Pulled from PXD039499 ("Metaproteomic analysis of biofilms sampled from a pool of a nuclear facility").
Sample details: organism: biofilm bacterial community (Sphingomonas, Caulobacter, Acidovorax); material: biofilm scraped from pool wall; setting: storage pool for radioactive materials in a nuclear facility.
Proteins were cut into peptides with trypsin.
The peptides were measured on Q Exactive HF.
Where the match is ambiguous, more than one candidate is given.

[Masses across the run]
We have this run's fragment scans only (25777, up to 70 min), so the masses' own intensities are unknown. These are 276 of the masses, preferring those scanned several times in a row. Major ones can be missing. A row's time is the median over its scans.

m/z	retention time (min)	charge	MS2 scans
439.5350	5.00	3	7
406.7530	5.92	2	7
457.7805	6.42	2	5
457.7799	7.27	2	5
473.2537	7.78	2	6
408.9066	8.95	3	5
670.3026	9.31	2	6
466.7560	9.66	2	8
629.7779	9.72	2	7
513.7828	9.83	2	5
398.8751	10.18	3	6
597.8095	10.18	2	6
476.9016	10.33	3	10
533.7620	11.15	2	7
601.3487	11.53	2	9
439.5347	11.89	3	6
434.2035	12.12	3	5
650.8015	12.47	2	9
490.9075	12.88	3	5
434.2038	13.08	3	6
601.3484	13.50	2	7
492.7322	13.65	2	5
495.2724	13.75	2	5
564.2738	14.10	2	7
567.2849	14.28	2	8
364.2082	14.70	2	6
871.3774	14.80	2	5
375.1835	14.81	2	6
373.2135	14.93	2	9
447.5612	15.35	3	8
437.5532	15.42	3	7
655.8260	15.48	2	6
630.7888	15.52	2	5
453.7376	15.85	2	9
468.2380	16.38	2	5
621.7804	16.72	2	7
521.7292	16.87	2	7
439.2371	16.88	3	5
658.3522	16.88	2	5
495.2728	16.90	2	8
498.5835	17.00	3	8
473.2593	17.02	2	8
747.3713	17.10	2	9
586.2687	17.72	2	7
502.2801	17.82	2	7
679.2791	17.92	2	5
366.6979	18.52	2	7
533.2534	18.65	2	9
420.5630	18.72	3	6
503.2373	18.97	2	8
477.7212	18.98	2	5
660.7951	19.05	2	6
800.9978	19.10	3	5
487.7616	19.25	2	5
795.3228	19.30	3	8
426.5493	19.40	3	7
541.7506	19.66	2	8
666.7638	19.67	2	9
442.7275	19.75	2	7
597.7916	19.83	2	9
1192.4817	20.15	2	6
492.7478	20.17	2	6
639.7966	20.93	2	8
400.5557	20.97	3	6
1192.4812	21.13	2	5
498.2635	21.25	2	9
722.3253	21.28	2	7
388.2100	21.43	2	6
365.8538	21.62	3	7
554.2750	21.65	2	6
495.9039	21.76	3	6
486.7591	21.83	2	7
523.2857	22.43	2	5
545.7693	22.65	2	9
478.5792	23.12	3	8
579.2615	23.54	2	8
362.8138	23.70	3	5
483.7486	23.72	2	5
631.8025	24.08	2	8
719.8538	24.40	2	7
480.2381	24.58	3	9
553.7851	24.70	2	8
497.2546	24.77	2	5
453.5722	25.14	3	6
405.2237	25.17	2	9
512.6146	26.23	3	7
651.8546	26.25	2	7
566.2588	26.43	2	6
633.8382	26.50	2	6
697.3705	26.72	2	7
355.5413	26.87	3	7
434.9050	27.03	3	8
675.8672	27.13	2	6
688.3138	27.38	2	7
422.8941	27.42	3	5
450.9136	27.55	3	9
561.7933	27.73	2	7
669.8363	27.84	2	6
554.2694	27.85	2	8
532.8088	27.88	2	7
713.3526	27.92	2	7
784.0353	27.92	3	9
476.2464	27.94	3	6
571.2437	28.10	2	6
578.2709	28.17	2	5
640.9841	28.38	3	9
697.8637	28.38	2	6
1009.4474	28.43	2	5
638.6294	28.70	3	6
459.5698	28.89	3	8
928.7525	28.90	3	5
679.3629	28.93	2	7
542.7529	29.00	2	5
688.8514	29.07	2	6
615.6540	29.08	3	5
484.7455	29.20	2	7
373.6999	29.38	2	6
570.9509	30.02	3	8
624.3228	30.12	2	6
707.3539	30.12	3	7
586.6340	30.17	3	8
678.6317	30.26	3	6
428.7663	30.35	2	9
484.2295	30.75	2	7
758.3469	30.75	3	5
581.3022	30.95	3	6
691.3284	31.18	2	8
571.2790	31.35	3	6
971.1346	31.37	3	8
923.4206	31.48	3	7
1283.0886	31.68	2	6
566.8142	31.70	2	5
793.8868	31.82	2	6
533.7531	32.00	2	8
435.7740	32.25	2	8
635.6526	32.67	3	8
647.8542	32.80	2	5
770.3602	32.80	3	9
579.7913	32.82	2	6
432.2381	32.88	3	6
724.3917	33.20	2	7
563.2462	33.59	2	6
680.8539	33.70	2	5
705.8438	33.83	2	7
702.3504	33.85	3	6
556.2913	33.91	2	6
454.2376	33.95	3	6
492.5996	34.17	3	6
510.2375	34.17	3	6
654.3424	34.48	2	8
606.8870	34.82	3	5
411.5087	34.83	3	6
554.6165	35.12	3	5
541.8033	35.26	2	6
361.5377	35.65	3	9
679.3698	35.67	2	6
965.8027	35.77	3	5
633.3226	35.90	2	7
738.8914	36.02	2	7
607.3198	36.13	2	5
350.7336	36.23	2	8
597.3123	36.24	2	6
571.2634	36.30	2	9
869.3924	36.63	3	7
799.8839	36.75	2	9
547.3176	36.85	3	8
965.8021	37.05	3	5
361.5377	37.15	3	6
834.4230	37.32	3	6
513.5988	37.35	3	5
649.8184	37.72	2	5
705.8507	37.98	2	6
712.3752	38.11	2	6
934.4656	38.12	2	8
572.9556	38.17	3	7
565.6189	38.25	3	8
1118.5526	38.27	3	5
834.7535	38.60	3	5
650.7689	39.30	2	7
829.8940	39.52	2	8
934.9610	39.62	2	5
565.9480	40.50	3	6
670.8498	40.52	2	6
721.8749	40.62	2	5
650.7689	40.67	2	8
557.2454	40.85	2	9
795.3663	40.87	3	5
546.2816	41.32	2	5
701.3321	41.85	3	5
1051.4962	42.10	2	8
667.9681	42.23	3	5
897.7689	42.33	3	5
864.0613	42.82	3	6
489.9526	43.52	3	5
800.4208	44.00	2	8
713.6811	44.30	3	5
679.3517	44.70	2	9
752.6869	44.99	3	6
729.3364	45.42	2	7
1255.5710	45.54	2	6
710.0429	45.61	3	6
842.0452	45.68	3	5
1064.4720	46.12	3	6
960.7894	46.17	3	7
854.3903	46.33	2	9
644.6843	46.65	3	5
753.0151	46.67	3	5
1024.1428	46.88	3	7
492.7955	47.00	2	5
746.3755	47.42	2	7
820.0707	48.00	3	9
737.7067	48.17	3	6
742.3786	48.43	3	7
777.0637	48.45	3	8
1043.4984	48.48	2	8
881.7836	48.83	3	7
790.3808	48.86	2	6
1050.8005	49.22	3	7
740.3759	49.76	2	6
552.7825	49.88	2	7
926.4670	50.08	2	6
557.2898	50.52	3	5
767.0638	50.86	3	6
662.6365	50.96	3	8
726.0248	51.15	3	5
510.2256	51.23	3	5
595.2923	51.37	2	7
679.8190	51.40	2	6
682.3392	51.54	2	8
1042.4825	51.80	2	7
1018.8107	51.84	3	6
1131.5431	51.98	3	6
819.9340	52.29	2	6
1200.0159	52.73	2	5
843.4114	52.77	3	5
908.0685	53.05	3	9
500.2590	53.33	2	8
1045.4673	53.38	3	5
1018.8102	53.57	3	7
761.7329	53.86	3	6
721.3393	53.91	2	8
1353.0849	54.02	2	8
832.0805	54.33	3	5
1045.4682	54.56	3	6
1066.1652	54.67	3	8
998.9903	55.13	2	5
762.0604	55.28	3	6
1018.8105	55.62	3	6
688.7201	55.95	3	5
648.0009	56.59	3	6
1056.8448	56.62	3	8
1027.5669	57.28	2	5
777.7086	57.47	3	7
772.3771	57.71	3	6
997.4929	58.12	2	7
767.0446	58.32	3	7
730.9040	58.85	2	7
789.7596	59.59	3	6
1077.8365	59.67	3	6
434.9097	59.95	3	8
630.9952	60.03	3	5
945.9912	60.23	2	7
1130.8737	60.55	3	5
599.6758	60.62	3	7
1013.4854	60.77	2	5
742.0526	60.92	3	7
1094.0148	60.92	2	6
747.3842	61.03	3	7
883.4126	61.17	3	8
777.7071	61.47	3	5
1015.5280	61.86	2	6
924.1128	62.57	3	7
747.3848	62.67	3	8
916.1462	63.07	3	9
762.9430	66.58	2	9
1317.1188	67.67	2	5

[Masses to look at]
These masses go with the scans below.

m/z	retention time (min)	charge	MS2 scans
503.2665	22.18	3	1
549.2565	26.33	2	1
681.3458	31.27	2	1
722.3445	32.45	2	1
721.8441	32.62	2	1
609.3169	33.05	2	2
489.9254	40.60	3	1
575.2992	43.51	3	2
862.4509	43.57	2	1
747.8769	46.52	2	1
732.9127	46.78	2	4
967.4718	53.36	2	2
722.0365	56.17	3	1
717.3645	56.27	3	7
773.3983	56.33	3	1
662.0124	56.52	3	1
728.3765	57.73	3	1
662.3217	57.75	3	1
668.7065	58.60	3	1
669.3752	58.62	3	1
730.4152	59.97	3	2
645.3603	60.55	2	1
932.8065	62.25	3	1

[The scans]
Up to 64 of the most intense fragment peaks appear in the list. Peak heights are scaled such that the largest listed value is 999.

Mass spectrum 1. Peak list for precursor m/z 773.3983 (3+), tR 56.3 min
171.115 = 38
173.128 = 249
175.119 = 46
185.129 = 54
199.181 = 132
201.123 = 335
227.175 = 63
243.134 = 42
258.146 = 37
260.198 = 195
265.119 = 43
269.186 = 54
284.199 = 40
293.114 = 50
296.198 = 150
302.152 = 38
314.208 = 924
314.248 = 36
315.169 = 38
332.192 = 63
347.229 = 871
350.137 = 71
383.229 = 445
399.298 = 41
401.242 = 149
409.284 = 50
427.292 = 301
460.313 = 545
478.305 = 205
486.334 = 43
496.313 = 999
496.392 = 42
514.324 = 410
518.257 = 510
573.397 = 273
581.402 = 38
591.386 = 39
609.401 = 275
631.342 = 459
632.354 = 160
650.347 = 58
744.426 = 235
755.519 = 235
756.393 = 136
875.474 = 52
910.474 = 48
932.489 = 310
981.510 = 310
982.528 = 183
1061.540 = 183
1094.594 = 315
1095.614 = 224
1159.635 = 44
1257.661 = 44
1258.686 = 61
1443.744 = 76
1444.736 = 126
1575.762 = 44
Annotation:
171.115  b2
201.123  y2-NH3
284.199  b3
302.152  internal-GMI
315.169  y3-NH3
332.192  y3
350.137  internal-YEG
518.257  y5
631.342  y6
744.426  y7
875.474  y8
910.474  b9
932.489  y9
981.510  b10
1061.540  y10
1094.594  b11
1257.661  b12
1443.744  b14
1444.736  b14 isotope
What it could be: {"GILFVGHGEALYEGMIIGENAK": "99%"}

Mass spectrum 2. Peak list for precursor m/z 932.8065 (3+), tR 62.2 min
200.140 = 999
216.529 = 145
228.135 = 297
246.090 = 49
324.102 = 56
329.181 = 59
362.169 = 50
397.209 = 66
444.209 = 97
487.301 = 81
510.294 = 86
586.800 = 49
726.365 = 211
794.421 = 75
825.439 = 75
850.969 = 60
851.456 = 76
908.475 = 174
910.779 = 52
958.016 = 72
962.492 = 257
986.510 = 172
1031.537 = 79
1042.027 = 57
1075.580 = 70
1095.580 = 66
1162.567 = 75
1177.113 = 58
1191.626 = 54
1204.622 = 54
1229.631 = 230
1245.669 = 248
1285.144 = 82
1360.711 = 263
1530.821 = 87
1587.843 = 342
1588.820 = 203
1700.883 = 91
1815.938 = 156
Annotation:
200.140  a2
228.135  b2
329.181  b3
362.169  internal-FVD
397.209  y3
444.209  b4
510.294  y4
726.365  y6
794.421  y15 2+
825.439  y7
850.969  y16 2+
908.475  y17 2+
958.016  y18 2+
962.492  y8
986.510  b19 2+
1031.537  y19 2+
1075.580  y9
1095.580  y21 2+
1177.113  y22 2+
1245.669  y11
1285.144  y24 2+
1360.711  y12
1530.821  y14
1587.843  y15
1815.938  y17
What it could be: {"NITDYGAFVDLGGIDGLLHVTDLSYK": "99%"}

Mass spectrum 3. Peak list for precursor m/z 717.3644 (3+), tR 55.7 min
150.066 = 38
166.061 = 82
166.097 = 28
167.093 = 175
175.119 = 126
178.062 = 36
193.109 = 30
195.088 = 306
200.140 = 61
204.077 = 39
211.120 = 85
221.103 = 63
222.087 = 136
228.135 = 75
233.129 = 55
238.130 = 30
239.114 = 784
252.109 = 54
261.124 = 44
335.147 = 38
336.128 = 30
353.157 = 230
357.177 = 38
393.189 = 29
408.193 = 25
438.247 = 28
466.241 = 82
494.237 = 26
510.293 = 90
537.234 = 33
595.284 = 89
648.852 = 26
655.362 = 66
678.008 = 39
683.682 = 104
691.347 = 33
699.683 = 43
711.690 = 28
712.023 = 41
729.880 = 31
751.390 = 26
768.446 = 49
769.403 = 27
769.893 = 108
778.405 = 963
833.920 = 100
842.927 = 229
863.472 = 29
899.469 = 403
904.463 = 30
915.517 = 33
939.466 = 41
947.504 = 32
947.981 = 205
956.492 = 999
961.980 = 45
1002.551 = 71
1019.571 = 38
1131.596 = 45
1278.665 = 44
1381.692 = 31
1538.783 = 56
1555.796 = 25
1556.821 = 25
Annotation:
175.119  y1
200.140  internal-NL-CO
211.120  a2
221.103  b2-H2O
228.135  internal-NL
233.129  internal-PY-CO
239.114  b2
252.109  internal-HN
261.124  internal-PY
335.147  b3-H2O
336.128  b3-NH3
353.157  b3
357.177  internal-NLE
408.193  internal-PYF
438.247  a4
466.241  b4
494.237  internal-HNLE
510.293  y8 2+
537.234  internal-EPYF
595.284  b5
655.362  y5-NH3
683.682  y16 3+
711.690  p-NH3 3+
712.023  p-NH3 3+ isotope
729.880  y11 2+
768.446  y6-NH3
769.403  y12-H2O 2+
769.893  y12-NH3 2+
778.405  y12 2+
833.920  y13-H2O 2+
842.927  y13 2+
899.469  y14 2+
915.517  y7-NH3
947.981  y15-NH3 2+
956.492  y15 2+
1002.551  y8-NH3
1019.571  y8
1131.596  y9-NH3
1278.665  y10-NH3
1538.783  y12-NH3
1555.796  y12
What it could be: {"THNLEPYFESFINNLRR": "90%"}

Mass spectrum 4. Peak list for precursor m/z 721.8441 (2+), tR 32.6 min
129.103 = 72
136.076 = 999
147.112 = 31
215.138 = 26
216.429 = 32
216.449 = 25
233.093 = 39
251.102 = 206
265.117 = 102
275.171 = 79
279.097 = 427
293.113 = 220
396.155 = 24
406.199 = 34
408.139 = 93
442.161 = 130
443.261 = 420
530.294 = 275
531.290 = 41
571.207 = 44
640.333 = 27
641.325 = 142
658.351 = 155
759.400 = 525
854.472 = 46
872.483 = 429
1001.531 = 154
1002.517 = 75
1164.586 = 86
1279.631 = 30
Annotation:
129.103  y1-H2O
136.076  imm(Y)
147.112  y1
215.138  internal-LT
251.102  a2
265.117  internal-YE-CO
275.171  y3
279.097  b2
293.113  internal-YE
406.199  internal-YEL
408.139  internal-DYE
442.161  b3
443.261  y5
530.294  y6
571.207  b4
641.325  y7-NH3
658.351  y7
759.400  y8
854.472  y9-H2O
872.483  y9
1001.531  y10
1164.586  y11
What it could be: {"YDYELTQSPAGAK": "99%"}

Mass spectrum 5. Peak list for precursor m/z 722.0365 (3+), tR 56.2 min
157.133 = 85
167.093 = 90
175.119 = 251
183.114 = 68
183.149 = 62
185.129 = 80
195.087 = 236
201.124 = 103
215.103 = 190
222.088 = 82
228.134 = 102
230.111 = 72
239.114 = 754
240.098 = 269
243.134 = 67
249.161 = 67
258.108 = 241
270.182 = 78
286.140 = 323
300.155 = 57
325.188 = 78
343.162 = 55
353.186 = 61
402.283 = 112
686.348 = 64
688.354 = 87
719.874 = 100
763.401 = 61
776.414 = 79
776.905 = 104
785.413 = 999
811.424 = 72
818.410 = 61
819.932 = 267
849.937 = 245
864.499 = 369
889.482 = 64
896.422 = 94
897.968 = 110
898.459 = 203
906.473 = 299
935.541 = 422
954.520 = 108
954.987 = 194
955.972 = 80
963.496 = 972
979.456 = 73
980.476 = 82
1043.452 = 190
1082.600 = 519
Annotation:
175.119  y1
228.134  internal-NL
239.114  b2
243.134  internal-LE
688.354  y16 3+
776.414  y12-H2O 2+
776.905  y12-NH3 2+
785.413  y12 2+
849.937  y13 2+
897.968  y14-NH3 2+
906.473  y14 2+
954.987  y15-NH3 2+
963.496  y15 2+
What it could be: {"THNLEPYFESFINNLR[Methyl]R": "20%", "THNLEPYFE[Methyl]SFINNLRR": "15%", "something unlisted": "65%"}

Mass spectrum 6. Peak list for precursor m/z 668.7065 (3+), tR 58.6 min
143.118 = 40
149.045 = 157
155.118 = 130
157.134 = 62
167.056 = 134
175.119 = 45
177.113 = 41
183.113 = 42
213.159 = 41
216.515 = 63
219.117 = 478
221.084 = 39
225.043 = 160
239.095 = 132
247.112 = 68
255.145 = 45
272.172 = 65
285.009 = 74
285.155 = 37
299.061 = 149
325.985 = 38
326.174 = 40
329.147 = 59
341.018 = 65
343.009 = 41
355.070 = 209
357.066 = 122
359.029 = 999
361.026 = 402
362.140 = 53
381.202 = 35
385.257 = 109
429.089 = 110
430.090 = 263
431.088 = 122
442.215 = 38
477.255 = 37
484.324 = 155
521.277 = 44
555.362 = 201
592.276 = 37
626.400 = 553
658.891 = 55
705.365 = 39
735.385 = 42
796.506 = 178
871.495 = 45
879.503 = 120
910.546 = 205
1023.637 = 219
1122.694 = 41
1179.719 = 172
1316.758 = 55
Annotation:
175.119  y1
183.113  b2-CH4SO
213.159  internal-VL
219.117  a2
247.112  b2
255.145  y2-NH3
272.172  y2
285.155  internal-LNG
329.147  internal-DVN
362.140  b3
385.257  y3
484.324  y4
555.362  y5
626.400  y6
658.891  y13 2+
796.506  y8
879.503  y17 2+
910.546  y9
1023.637  y10
1122.694  y11
1179.719  y12
What it could be: {"M[Oxidation]VDVNIHGVLNGIAAVLPR": "99%"}

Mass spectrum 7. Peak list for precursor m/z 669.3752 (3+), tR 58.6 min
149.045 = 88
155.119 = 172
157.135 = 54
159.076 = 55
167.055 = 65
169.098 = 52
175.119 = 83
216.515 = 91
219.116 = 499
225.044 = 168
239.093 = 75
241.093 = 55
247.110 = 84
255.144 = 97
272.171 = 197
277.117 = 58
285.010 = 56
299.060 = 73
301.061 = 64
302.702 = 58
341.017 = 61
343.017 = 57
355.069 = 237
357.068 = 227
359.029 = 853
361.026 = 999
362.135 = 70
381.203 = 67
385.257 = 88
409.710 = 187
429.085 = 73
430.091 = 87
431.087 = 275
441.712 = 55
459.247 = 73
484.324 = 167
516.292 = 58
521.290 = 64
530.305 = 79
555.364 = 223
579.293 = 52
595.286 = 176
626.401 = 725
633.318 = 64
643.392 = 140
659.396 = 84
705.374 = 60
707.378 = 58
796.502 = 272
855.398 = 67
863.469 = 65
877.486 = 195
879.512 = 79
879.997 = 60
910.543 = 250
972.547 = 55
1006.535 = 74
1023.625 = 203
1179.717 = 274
Annotation:
175.119  y1
219.116  a2
247.110  b2
255.144  y2-NH3
272.171  y2
362.135  b3
385.257  y3
441.712  b8 2+
484.324  y4
555.364  y5
626.401  y6
633.318  b12 2+
796.502  y8
879.512  y17 2+
910.543  y9
1023.625  y10
1179.717  y12
What it could be: {"M[Oxidation]VDVNIHGVLNGIAAVLPR isolated at M+2": "99%"}

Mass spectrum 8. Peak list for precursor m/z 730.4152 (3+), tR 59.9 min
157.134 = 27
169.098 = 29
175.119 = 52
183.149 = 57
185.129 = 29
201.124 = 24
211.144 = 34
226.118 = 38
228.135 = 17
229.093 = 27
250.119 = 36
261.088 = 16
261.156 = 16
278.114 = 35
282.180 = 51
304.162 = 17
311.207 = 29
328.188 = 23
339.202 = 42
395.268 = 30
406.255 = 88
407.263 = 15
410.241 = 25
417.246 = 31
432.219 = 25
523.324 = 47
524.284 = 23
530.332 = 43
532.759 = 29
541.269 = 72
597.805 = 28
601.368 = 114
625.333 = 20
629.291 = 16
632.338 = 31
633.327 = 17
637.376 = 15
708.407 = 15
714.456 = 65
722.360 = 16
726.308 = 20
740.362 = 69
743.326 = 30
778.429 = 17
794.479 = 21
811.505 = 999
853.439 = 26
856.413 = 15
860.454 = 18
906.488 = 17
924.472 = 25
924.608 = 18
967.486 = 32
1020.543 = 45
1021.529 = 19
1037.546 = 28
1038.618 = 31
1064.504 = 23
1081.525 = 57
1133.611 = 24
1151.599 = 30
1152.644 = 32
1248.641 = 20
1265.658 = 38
Annotation:
175.119  y1
201.124  b2
417.246  y3
530.332  y4
1133.611  b10
What it could be: {"VTLSC[Carbamidomethyl]LVRGFRPRDIEIR isolated at M+2": "75%", "something unlisted": "25%"}

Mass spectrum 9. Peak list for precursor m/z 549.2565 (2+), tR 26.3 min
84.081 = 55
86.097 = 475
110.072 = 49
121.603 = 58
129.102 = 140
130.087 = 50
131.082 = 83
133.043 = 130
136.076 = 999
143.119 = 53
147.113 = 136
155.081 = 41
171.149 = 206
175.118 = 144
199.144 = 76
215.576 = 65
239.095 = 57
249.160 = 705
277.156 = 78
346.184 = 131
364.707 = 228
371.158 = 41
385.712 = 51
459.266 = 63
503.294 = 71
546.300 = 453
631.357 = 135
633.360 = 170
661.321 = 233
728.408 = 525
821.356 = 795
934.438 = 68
Annotation:
86.097  imm(L/I)
133.043  imm(C(cam))
136.076  imm(Y)
175.118  y1
249.160  a2
277.156  b2
346.184  y3
459.266  y4
546.300  y5
661.321  y6
821.356  y7
934.438  y8
What it could be: {"YLC[Carbamidomethyl]DSIGNR": "99%"}

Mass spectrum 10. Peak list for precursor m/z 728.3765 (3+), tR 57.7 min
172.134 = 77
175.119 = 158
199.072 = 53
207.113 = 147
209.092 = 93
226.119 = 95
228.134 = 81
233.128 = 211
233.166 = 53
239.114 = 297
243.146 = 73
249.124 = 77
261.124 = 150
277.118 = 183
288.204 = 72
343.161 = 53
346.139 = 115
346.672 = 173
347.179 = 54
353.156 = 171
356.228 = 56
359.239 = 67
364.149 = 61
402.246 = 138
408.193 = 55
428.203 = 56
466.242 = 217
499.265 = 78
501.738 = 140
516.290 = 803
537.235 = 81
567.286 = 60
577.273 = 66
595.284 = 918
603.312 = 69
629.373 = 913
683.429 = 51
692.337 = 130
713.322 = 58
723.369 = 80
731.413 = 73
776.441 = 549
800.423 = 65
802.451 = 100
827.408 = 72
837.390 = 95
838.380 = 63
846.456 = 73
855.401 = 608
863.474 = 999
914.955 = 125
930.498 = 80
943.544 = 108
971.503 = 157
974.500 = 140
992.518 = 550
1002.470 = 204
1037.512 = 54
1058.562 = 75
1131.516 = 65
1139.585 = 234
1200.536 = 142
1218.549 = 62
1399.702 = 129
Annotation:
175.119  y1
288.204  y2
359.239  y3
683.429  y6
800.423  y14-H2O 2+
943.544  y8
1037.512  b10
What it could be: {"HGLEAGPLFDMAPYPINAIR isolated at M+1": "65%", "something unlisted": "35%"}

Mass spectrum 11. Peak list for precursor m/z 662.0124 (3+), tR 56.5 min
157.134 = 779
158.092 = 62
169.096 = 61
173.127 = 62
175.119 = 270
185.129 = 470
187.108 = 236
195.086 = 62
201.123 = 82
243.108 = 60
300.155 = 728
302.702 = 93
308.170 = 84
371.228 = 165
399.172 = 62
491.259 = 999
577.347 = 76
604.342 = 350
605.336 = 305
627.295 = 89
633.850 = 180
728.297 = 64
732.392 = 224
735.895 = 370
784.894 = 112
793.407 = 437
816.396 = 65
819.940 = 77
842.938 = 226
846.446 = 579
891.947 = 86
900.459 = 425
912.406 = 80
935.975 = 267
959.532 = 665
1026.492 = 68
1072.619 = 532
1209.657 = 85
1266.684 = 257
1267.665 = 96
Annotation:
157.134  a2
158.092  y1-NH3
175.119  y1
185.129  b2
195.086  internal-GH
243.108  internal-NQ
300.155  b3
308.170  internal-GHL
491.259  y5
604.342  y6
605.336  y11 2+
633.850  y12 2+
732.392  y7
735.895  y14 2+
784.894  y15-NH3 2+
793.407  y15 2+
842.938  y16 2+
846.446  y8
891.947  y17-NH3 2+
900.459  y17 2+
912.406  b9
935.975  y18 2+
959.532  y9
1072.619  y10
1209.657  y11
1266.684  y12
What it could be: {"LADVDGFGHLLNQIGASTR": "99%"}

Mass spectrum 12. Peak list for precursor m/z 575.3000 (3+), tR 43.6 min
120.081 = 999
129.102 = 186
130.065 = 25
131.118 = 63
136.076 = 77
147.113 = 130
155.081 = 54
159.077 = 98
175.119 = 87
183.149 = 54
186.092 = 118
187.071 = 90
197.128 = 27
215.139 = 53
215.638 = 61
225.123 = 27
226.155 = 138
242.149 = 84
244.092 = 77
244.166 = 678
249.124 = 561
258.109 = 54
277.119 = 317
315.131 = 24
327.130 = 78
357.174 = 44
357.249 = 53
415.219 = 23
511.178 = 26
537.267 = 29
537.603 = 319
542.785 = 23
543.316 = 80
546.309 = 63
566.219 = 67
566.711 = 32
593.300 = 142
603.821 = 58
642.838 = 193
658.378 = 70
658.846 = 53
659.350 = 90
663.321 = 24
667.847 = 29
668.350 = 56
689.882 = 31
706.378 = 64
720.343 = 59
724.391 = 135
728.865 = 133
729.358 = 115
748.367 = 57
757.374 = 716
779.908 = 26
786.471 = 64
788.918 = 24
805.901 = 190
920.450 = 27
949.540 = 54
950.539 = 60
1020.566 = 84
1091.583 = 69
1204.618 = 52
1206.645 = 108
Annotation:
120.081  imm(F)
129.102  y1-H2O
136.076  imm(Y)
147.113  y1
159.077  internal-DA-CO
187.071  internal-DA
226.155  y2-H2O
242.149  internal-LQ
244.092  internal-QD
244.166  y2
249.124  a2
258.109  internal-DAA
277.119  b2
315.131  internal-QDA
357.174  internal-LQD
357.249  y3
415.219  internal-DSVL
546.309  y10 2+
603.821  y11 2+
658.378  y6
658.846  y12-H2O 2+
667.847  y12 2+
724.391  y13 2+
779.908  y14-H2O 2+
786.471  y7
788.918  y14 2+
949.540  y8
950.539  y8 isotope
1020.566  y9
1206.645  y11
What it could be: {"FELQDAAYKDSVLPK": "99%"}

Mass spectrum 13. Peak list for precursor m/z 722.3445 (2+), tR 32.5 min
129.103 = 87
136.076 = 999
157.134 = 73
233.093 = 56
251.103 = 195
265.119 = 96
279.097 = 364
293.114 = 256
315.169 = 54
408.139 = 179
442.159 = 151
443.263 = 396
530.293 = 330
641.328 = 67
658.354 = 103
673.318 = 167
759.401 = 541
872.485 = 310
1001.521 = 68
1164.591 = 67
Annotation:
129.103  y1-H2O
136.076  imm(Y)
251.103  a2
265.119  internal-YE-CO
279.097  b2
293.114  internal-YE
408.139  internal-DYE
442.159  b3
443.263  y5
530.293  y6
641.328  y7-NH3
658.354  y7
759.401  y8
872.485  y9
1001.521  y10
1164.591  y11
What it could be: {"YDYELTQSPAGAK isolated at M+1": "99%"}

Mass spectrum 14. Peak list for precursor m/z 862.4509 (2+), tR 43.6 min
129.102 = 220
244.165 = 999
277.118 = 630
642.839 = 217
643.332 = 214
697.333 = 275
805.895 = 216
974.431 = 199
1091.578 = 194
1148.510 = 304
Annotation:
129.102  y1-H2O
244.165  y2
277.118  b2
What it could be: {"FELQDAAYKDSVLPK": "60%", "something unlisted": "40%"}

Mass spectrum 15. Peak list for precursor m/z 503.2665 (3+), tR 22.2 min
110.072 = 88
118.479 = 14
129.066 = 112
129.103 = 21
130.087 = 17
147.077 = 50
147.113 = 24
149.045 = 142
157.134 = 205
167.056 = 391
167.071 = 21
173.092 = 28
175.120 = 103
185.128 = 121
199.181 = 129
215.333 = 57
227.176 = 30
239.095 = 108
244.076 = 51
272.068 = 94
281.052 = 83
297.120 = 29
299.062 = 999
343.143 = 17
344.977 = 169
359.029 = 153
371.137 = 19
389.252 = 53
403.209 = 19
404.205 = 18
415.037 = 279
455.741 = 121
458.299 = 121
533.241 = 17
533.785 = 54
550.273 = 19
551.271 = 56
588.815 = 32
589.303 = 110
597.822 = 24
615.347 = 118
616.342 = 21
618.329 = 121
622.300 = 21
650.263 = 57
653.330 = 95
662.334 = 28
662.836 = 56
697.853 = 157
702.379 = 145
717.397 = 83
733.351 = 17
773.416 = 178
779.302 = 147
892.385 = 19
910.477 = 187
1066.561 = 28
Annotation:
110.072  imm(H)
157.134  a2
175.120  y1
185.128  b2
389.252  y3
455.741  y8 2+
533.785  y10 2+
551.271  b11-H2O 2+
588.815  y11-H2O 2+
589.303  y11-NH3 2+
597.822  y11 2+
615.347  y5
653.330  y12-H2O 2+
662.334  y12 2+
697.853  y13 2+
702.379  y6
773.416  y7
910.477  y8
1066.561  y10
What it could be: {"LAEQGVHASPETLR": "99%"}

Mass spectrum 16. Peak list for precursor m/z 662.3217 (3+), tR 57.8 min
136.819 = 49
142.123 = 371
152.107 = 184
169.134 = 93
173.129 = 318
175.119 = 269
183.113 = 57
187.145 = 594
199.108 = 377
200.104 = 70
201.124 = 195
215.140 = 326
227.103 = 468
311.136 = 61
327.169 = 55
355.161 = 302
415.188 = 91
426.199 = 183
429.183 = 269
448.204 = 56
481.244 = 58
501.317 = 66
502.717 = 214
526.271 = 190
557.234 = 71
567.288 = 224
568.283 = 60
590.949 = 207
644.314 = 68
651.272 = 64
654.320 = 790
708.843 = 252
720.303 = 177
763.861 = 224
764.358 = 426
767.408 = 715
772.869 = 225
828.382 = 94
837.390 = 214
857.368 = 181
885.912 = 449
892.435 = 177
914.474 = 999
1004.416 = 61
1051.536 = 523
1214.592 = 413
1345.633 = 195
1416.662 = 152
Annotation:
173.129  internal-LS-CO
175.119  y1
183.113  internal-LS-H2O
187.145  a2
199.108  internal-TP
200.104  internal-QA
201.124  internal-LS
215.140  b2
227.103  internal-PE
355.161  internal-PEQ
426.199  internal-PEQA
526.271  y9 2+
567.288  y5
590.949  y15 3+
654.320  y6
708.843  y12 2+
720.303  internal-PEQAMY
763.861  y13-H2O 2+
764.358  y13-NH3 2+
767.408  y7
772.869  y13 2+
828.382  y14-H2O 2+
837.390  y14 2+
885.912  y15 2+
914.474  y8
1051.536  y9
1214.592  y10
1345.633  y11
1416.662  y12
What it could be: {"LTPEQAMYHFLSGYTAR": "99%"}

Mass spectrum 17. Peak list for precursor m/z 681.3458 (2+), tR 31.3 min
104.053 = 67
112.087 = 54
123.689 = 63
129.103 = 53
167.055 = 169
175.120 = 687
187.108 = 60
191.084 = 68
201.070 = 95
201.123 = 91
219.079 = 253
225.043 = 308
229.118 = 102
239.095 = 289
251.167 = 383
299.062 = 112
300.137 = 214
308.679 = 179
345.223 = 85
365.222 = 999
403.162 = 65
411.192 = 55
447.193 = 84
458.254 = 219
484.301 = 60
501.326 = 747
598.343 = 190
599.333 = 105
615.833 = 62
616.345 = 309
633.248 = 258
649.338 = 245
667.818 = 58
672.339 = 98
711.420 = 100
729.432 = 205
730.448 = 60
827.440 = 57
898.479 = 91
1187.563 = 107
Annotation: none
What it could be: no peptide assigned

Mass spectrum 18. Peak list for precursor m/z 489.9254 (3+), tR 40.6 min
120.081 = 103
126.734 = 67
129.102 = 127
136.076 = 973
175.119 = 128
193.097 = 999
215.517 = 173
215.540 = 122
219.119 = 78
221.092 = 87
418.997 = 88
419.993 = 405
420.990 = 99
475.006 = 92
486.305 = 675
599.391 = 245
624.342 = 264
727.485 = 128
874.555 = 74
Annotation:
120.081  imm(F)
136.076  imm(Y)
175.119  y1
193.097  a2
221.092  b2
486.305  y4
599.391  y5
624.342  y11 2+
727.485  y6
874.555  y7
What it could be: {"GYGSNDFKIPLTR": "99%"}

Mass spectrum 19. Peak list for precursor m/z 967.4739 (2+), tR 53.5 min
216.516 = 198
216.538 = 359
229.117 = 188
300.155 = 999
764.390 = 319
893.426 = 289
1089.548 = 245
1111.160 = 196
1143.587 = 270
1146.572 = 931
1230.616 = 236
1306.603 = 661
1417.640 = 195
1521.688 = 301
Annotation:
229.117  internal-LD
300.155  b3
764.390  y7
893.426  y8
1089.548  y10
1146.572  y11
1306.603  y12
1417.640  y13-NH3
1521.688  y14
What it could be: {"ALDLSQC[Carbamidomethyl]GPVEGFDANIK": "90%"}

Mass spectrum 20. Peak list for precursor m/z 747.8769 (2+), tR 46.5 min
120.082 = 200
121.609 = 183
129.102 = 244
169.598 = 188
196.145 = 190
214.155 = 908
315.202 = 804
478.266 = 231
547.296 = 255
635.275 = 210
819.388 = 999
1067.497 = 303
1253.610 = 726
Annotation:
120.082  imm(F)
129.102  y1-H2O
214.155  a2
315.202  y3
478.266  y4
819.388  y7
1067.497  y9
1253.610  y11
What it could be: {"QISVTFPEDYPAK": "90%"}

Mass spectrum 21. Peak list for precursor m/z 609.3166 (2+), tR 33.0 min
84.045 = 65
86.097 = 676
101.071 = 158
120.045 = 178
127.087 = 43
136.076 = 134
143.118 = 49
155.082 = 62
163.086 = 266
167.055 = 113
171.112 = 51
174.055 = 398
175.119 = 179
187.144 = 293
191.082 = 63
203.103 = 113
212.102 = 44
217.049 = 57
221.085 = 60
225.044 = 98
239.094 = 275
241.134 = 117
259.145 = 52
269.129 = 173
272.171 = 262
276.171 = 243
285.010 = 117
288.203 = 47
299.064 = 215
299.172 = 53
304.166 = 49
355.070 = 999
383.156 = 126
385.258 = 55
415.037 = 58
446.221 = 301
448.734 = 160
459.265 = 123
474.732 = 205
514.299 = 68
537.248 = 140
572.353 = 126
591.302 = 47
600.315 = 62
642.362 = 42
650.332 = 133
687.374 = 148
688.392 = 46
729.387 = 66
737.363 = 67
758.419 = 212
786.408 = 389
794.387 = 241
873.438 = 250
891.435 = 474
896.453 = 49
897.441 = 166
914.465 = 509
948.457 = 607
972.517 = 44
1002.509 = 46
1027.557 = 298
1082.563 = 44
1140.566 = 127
Annotation:
86.097  imm(L/I)
175.119  y1
212.102  internal-GPG
259.145  y2-NH3
276.171  y2
446.221  y8 2+
474.732  y9 2+
537.248  y4
600.315  p-H2O 2+
650.332  y5
737.363  y6
794.387  y7
873.438  y8-H2O
891.435  y8
948.457  y9
What it could be: {"VGIGPGSIC[Carbamidomethyl]TTR": "95%"}

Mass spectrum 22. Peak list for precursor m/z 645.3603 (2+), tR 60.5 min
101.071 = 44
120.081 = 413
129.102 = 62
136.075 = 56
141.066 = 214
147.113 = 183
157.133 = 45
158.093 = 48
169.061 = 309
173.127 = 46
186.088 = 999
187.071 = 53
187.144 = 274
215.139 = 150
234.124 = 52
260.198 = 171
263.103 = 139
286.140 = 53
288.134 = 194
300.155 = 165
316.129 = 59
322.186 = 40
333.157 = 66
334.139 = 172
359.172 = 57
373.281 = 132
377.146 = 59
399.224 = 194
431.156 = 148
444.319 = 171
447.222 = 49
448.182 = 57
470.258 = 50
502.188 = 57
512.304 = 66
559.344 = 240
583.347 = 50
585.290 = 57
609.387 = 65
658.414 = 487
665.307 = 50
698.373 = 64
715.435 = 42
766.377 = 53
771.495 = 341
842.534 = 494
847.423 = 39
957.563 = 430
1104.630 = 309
Annotation:
120.081  imm(F)
129.102  y1-H2O
147.113  y1
158.093  a2
169.061  b2-NH3
186.088  b2
187.071  internal-DA
260.198  y2
263.103  internal-FD
286.140  internal-VDA
300.155  internal-DAL
316.129  b3-NH3
333.157  b3
334.139  internal-FDA
373.281  y3
377.146  internal-NFD
399.224  internal-DALV
431.156  b4-NH3
444.319  y4
447.222  internal-FDAL
448.182  b4
502.188  b5-NH3
559.344  y5
658.414  y6
771.495  y7
842.534  y8
957.563  y9
1104.630  y10
What it could be: {"ANFDALVDALIK": "99%"}

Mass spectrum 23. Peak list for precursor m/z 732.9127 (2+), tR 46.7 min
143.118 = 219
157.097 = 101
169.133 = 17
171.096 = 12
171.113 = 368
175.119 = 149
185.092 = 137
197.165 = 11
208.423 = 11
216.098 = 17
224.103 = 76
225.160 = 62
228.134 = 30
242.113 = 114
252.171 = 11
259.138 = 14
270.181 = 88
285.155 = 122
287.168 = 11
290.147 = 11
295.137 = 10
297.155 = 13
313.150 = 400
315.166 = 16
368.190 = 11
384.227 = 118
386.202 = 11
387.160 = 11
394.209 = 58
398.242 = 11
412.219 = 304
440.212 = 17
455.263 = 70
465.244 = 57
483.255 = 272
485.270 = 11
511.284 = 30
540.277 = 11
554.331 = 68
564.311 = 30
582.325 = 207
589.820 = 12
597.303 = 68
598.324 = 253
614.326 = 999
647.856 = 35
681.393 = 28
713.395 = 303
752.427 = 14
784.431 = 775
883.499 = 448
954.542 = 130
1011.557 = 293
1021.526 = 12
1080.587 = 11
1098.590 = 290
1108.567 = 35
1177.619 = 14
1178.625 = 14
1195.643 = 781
Annotation: none
What it could be: unknown

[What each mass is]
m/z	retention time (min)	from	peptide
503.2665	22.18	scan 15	LAEQGVHASPETLR
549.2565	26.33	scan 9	YLC[Carbamidomethyl]DSIGNR
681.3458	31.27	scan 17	unlabelled
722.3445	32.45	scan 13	YDYELTQSPAGAK isolated at M+1
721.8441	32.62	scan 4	YDYELTQSPAGAK
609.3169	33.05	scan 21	VGIGPGSIC[Carbamidomethyl]TTR
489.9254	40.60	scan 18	GYGSNDFKIPLTR
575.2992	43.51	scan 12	FELQDAAYKDSVLPK
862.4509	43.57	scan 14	FELQDAAYKDSVLPK (uncertain)
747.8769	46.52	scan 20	QISVTFPEDYPAK
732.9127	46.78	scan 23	unlabelled
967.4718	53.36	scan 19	ALDLSQC[Carbamidomethyl]GPVEGFDANIK
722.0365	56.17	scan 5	THNLEPYFESFINNLR[Methyl]R (only a guess)
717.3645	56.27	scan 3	THNLEPYFESFINNLRR
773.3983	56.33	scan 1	GILFVGHGEALYEGMIIGENAK
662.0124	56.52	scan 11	LADVDGFGHLLNQIGASTR
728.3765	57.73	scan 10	HGLEAGPLFDMAPYPINAIR isolated at M+1 (uncertain)
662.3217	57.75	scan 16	LTPEQAMYHFLSGYTAR
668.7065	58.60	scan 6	M[Oxidation]VDVNIHGVLNGIAAVLPR
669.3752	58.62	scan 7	M[Oxidation]VDVNIHGVLNGIAAVLPR isolated at M+2
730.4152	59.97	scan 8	VTLSC[Carbamidomethyl]LVRGFRPRDIEIR isolated at M+2 (uncertain)
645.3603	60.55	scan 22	ANFDALVDALIK
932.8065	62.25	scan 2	NITDYGAFVDLGGIDGLLHVTDLSYK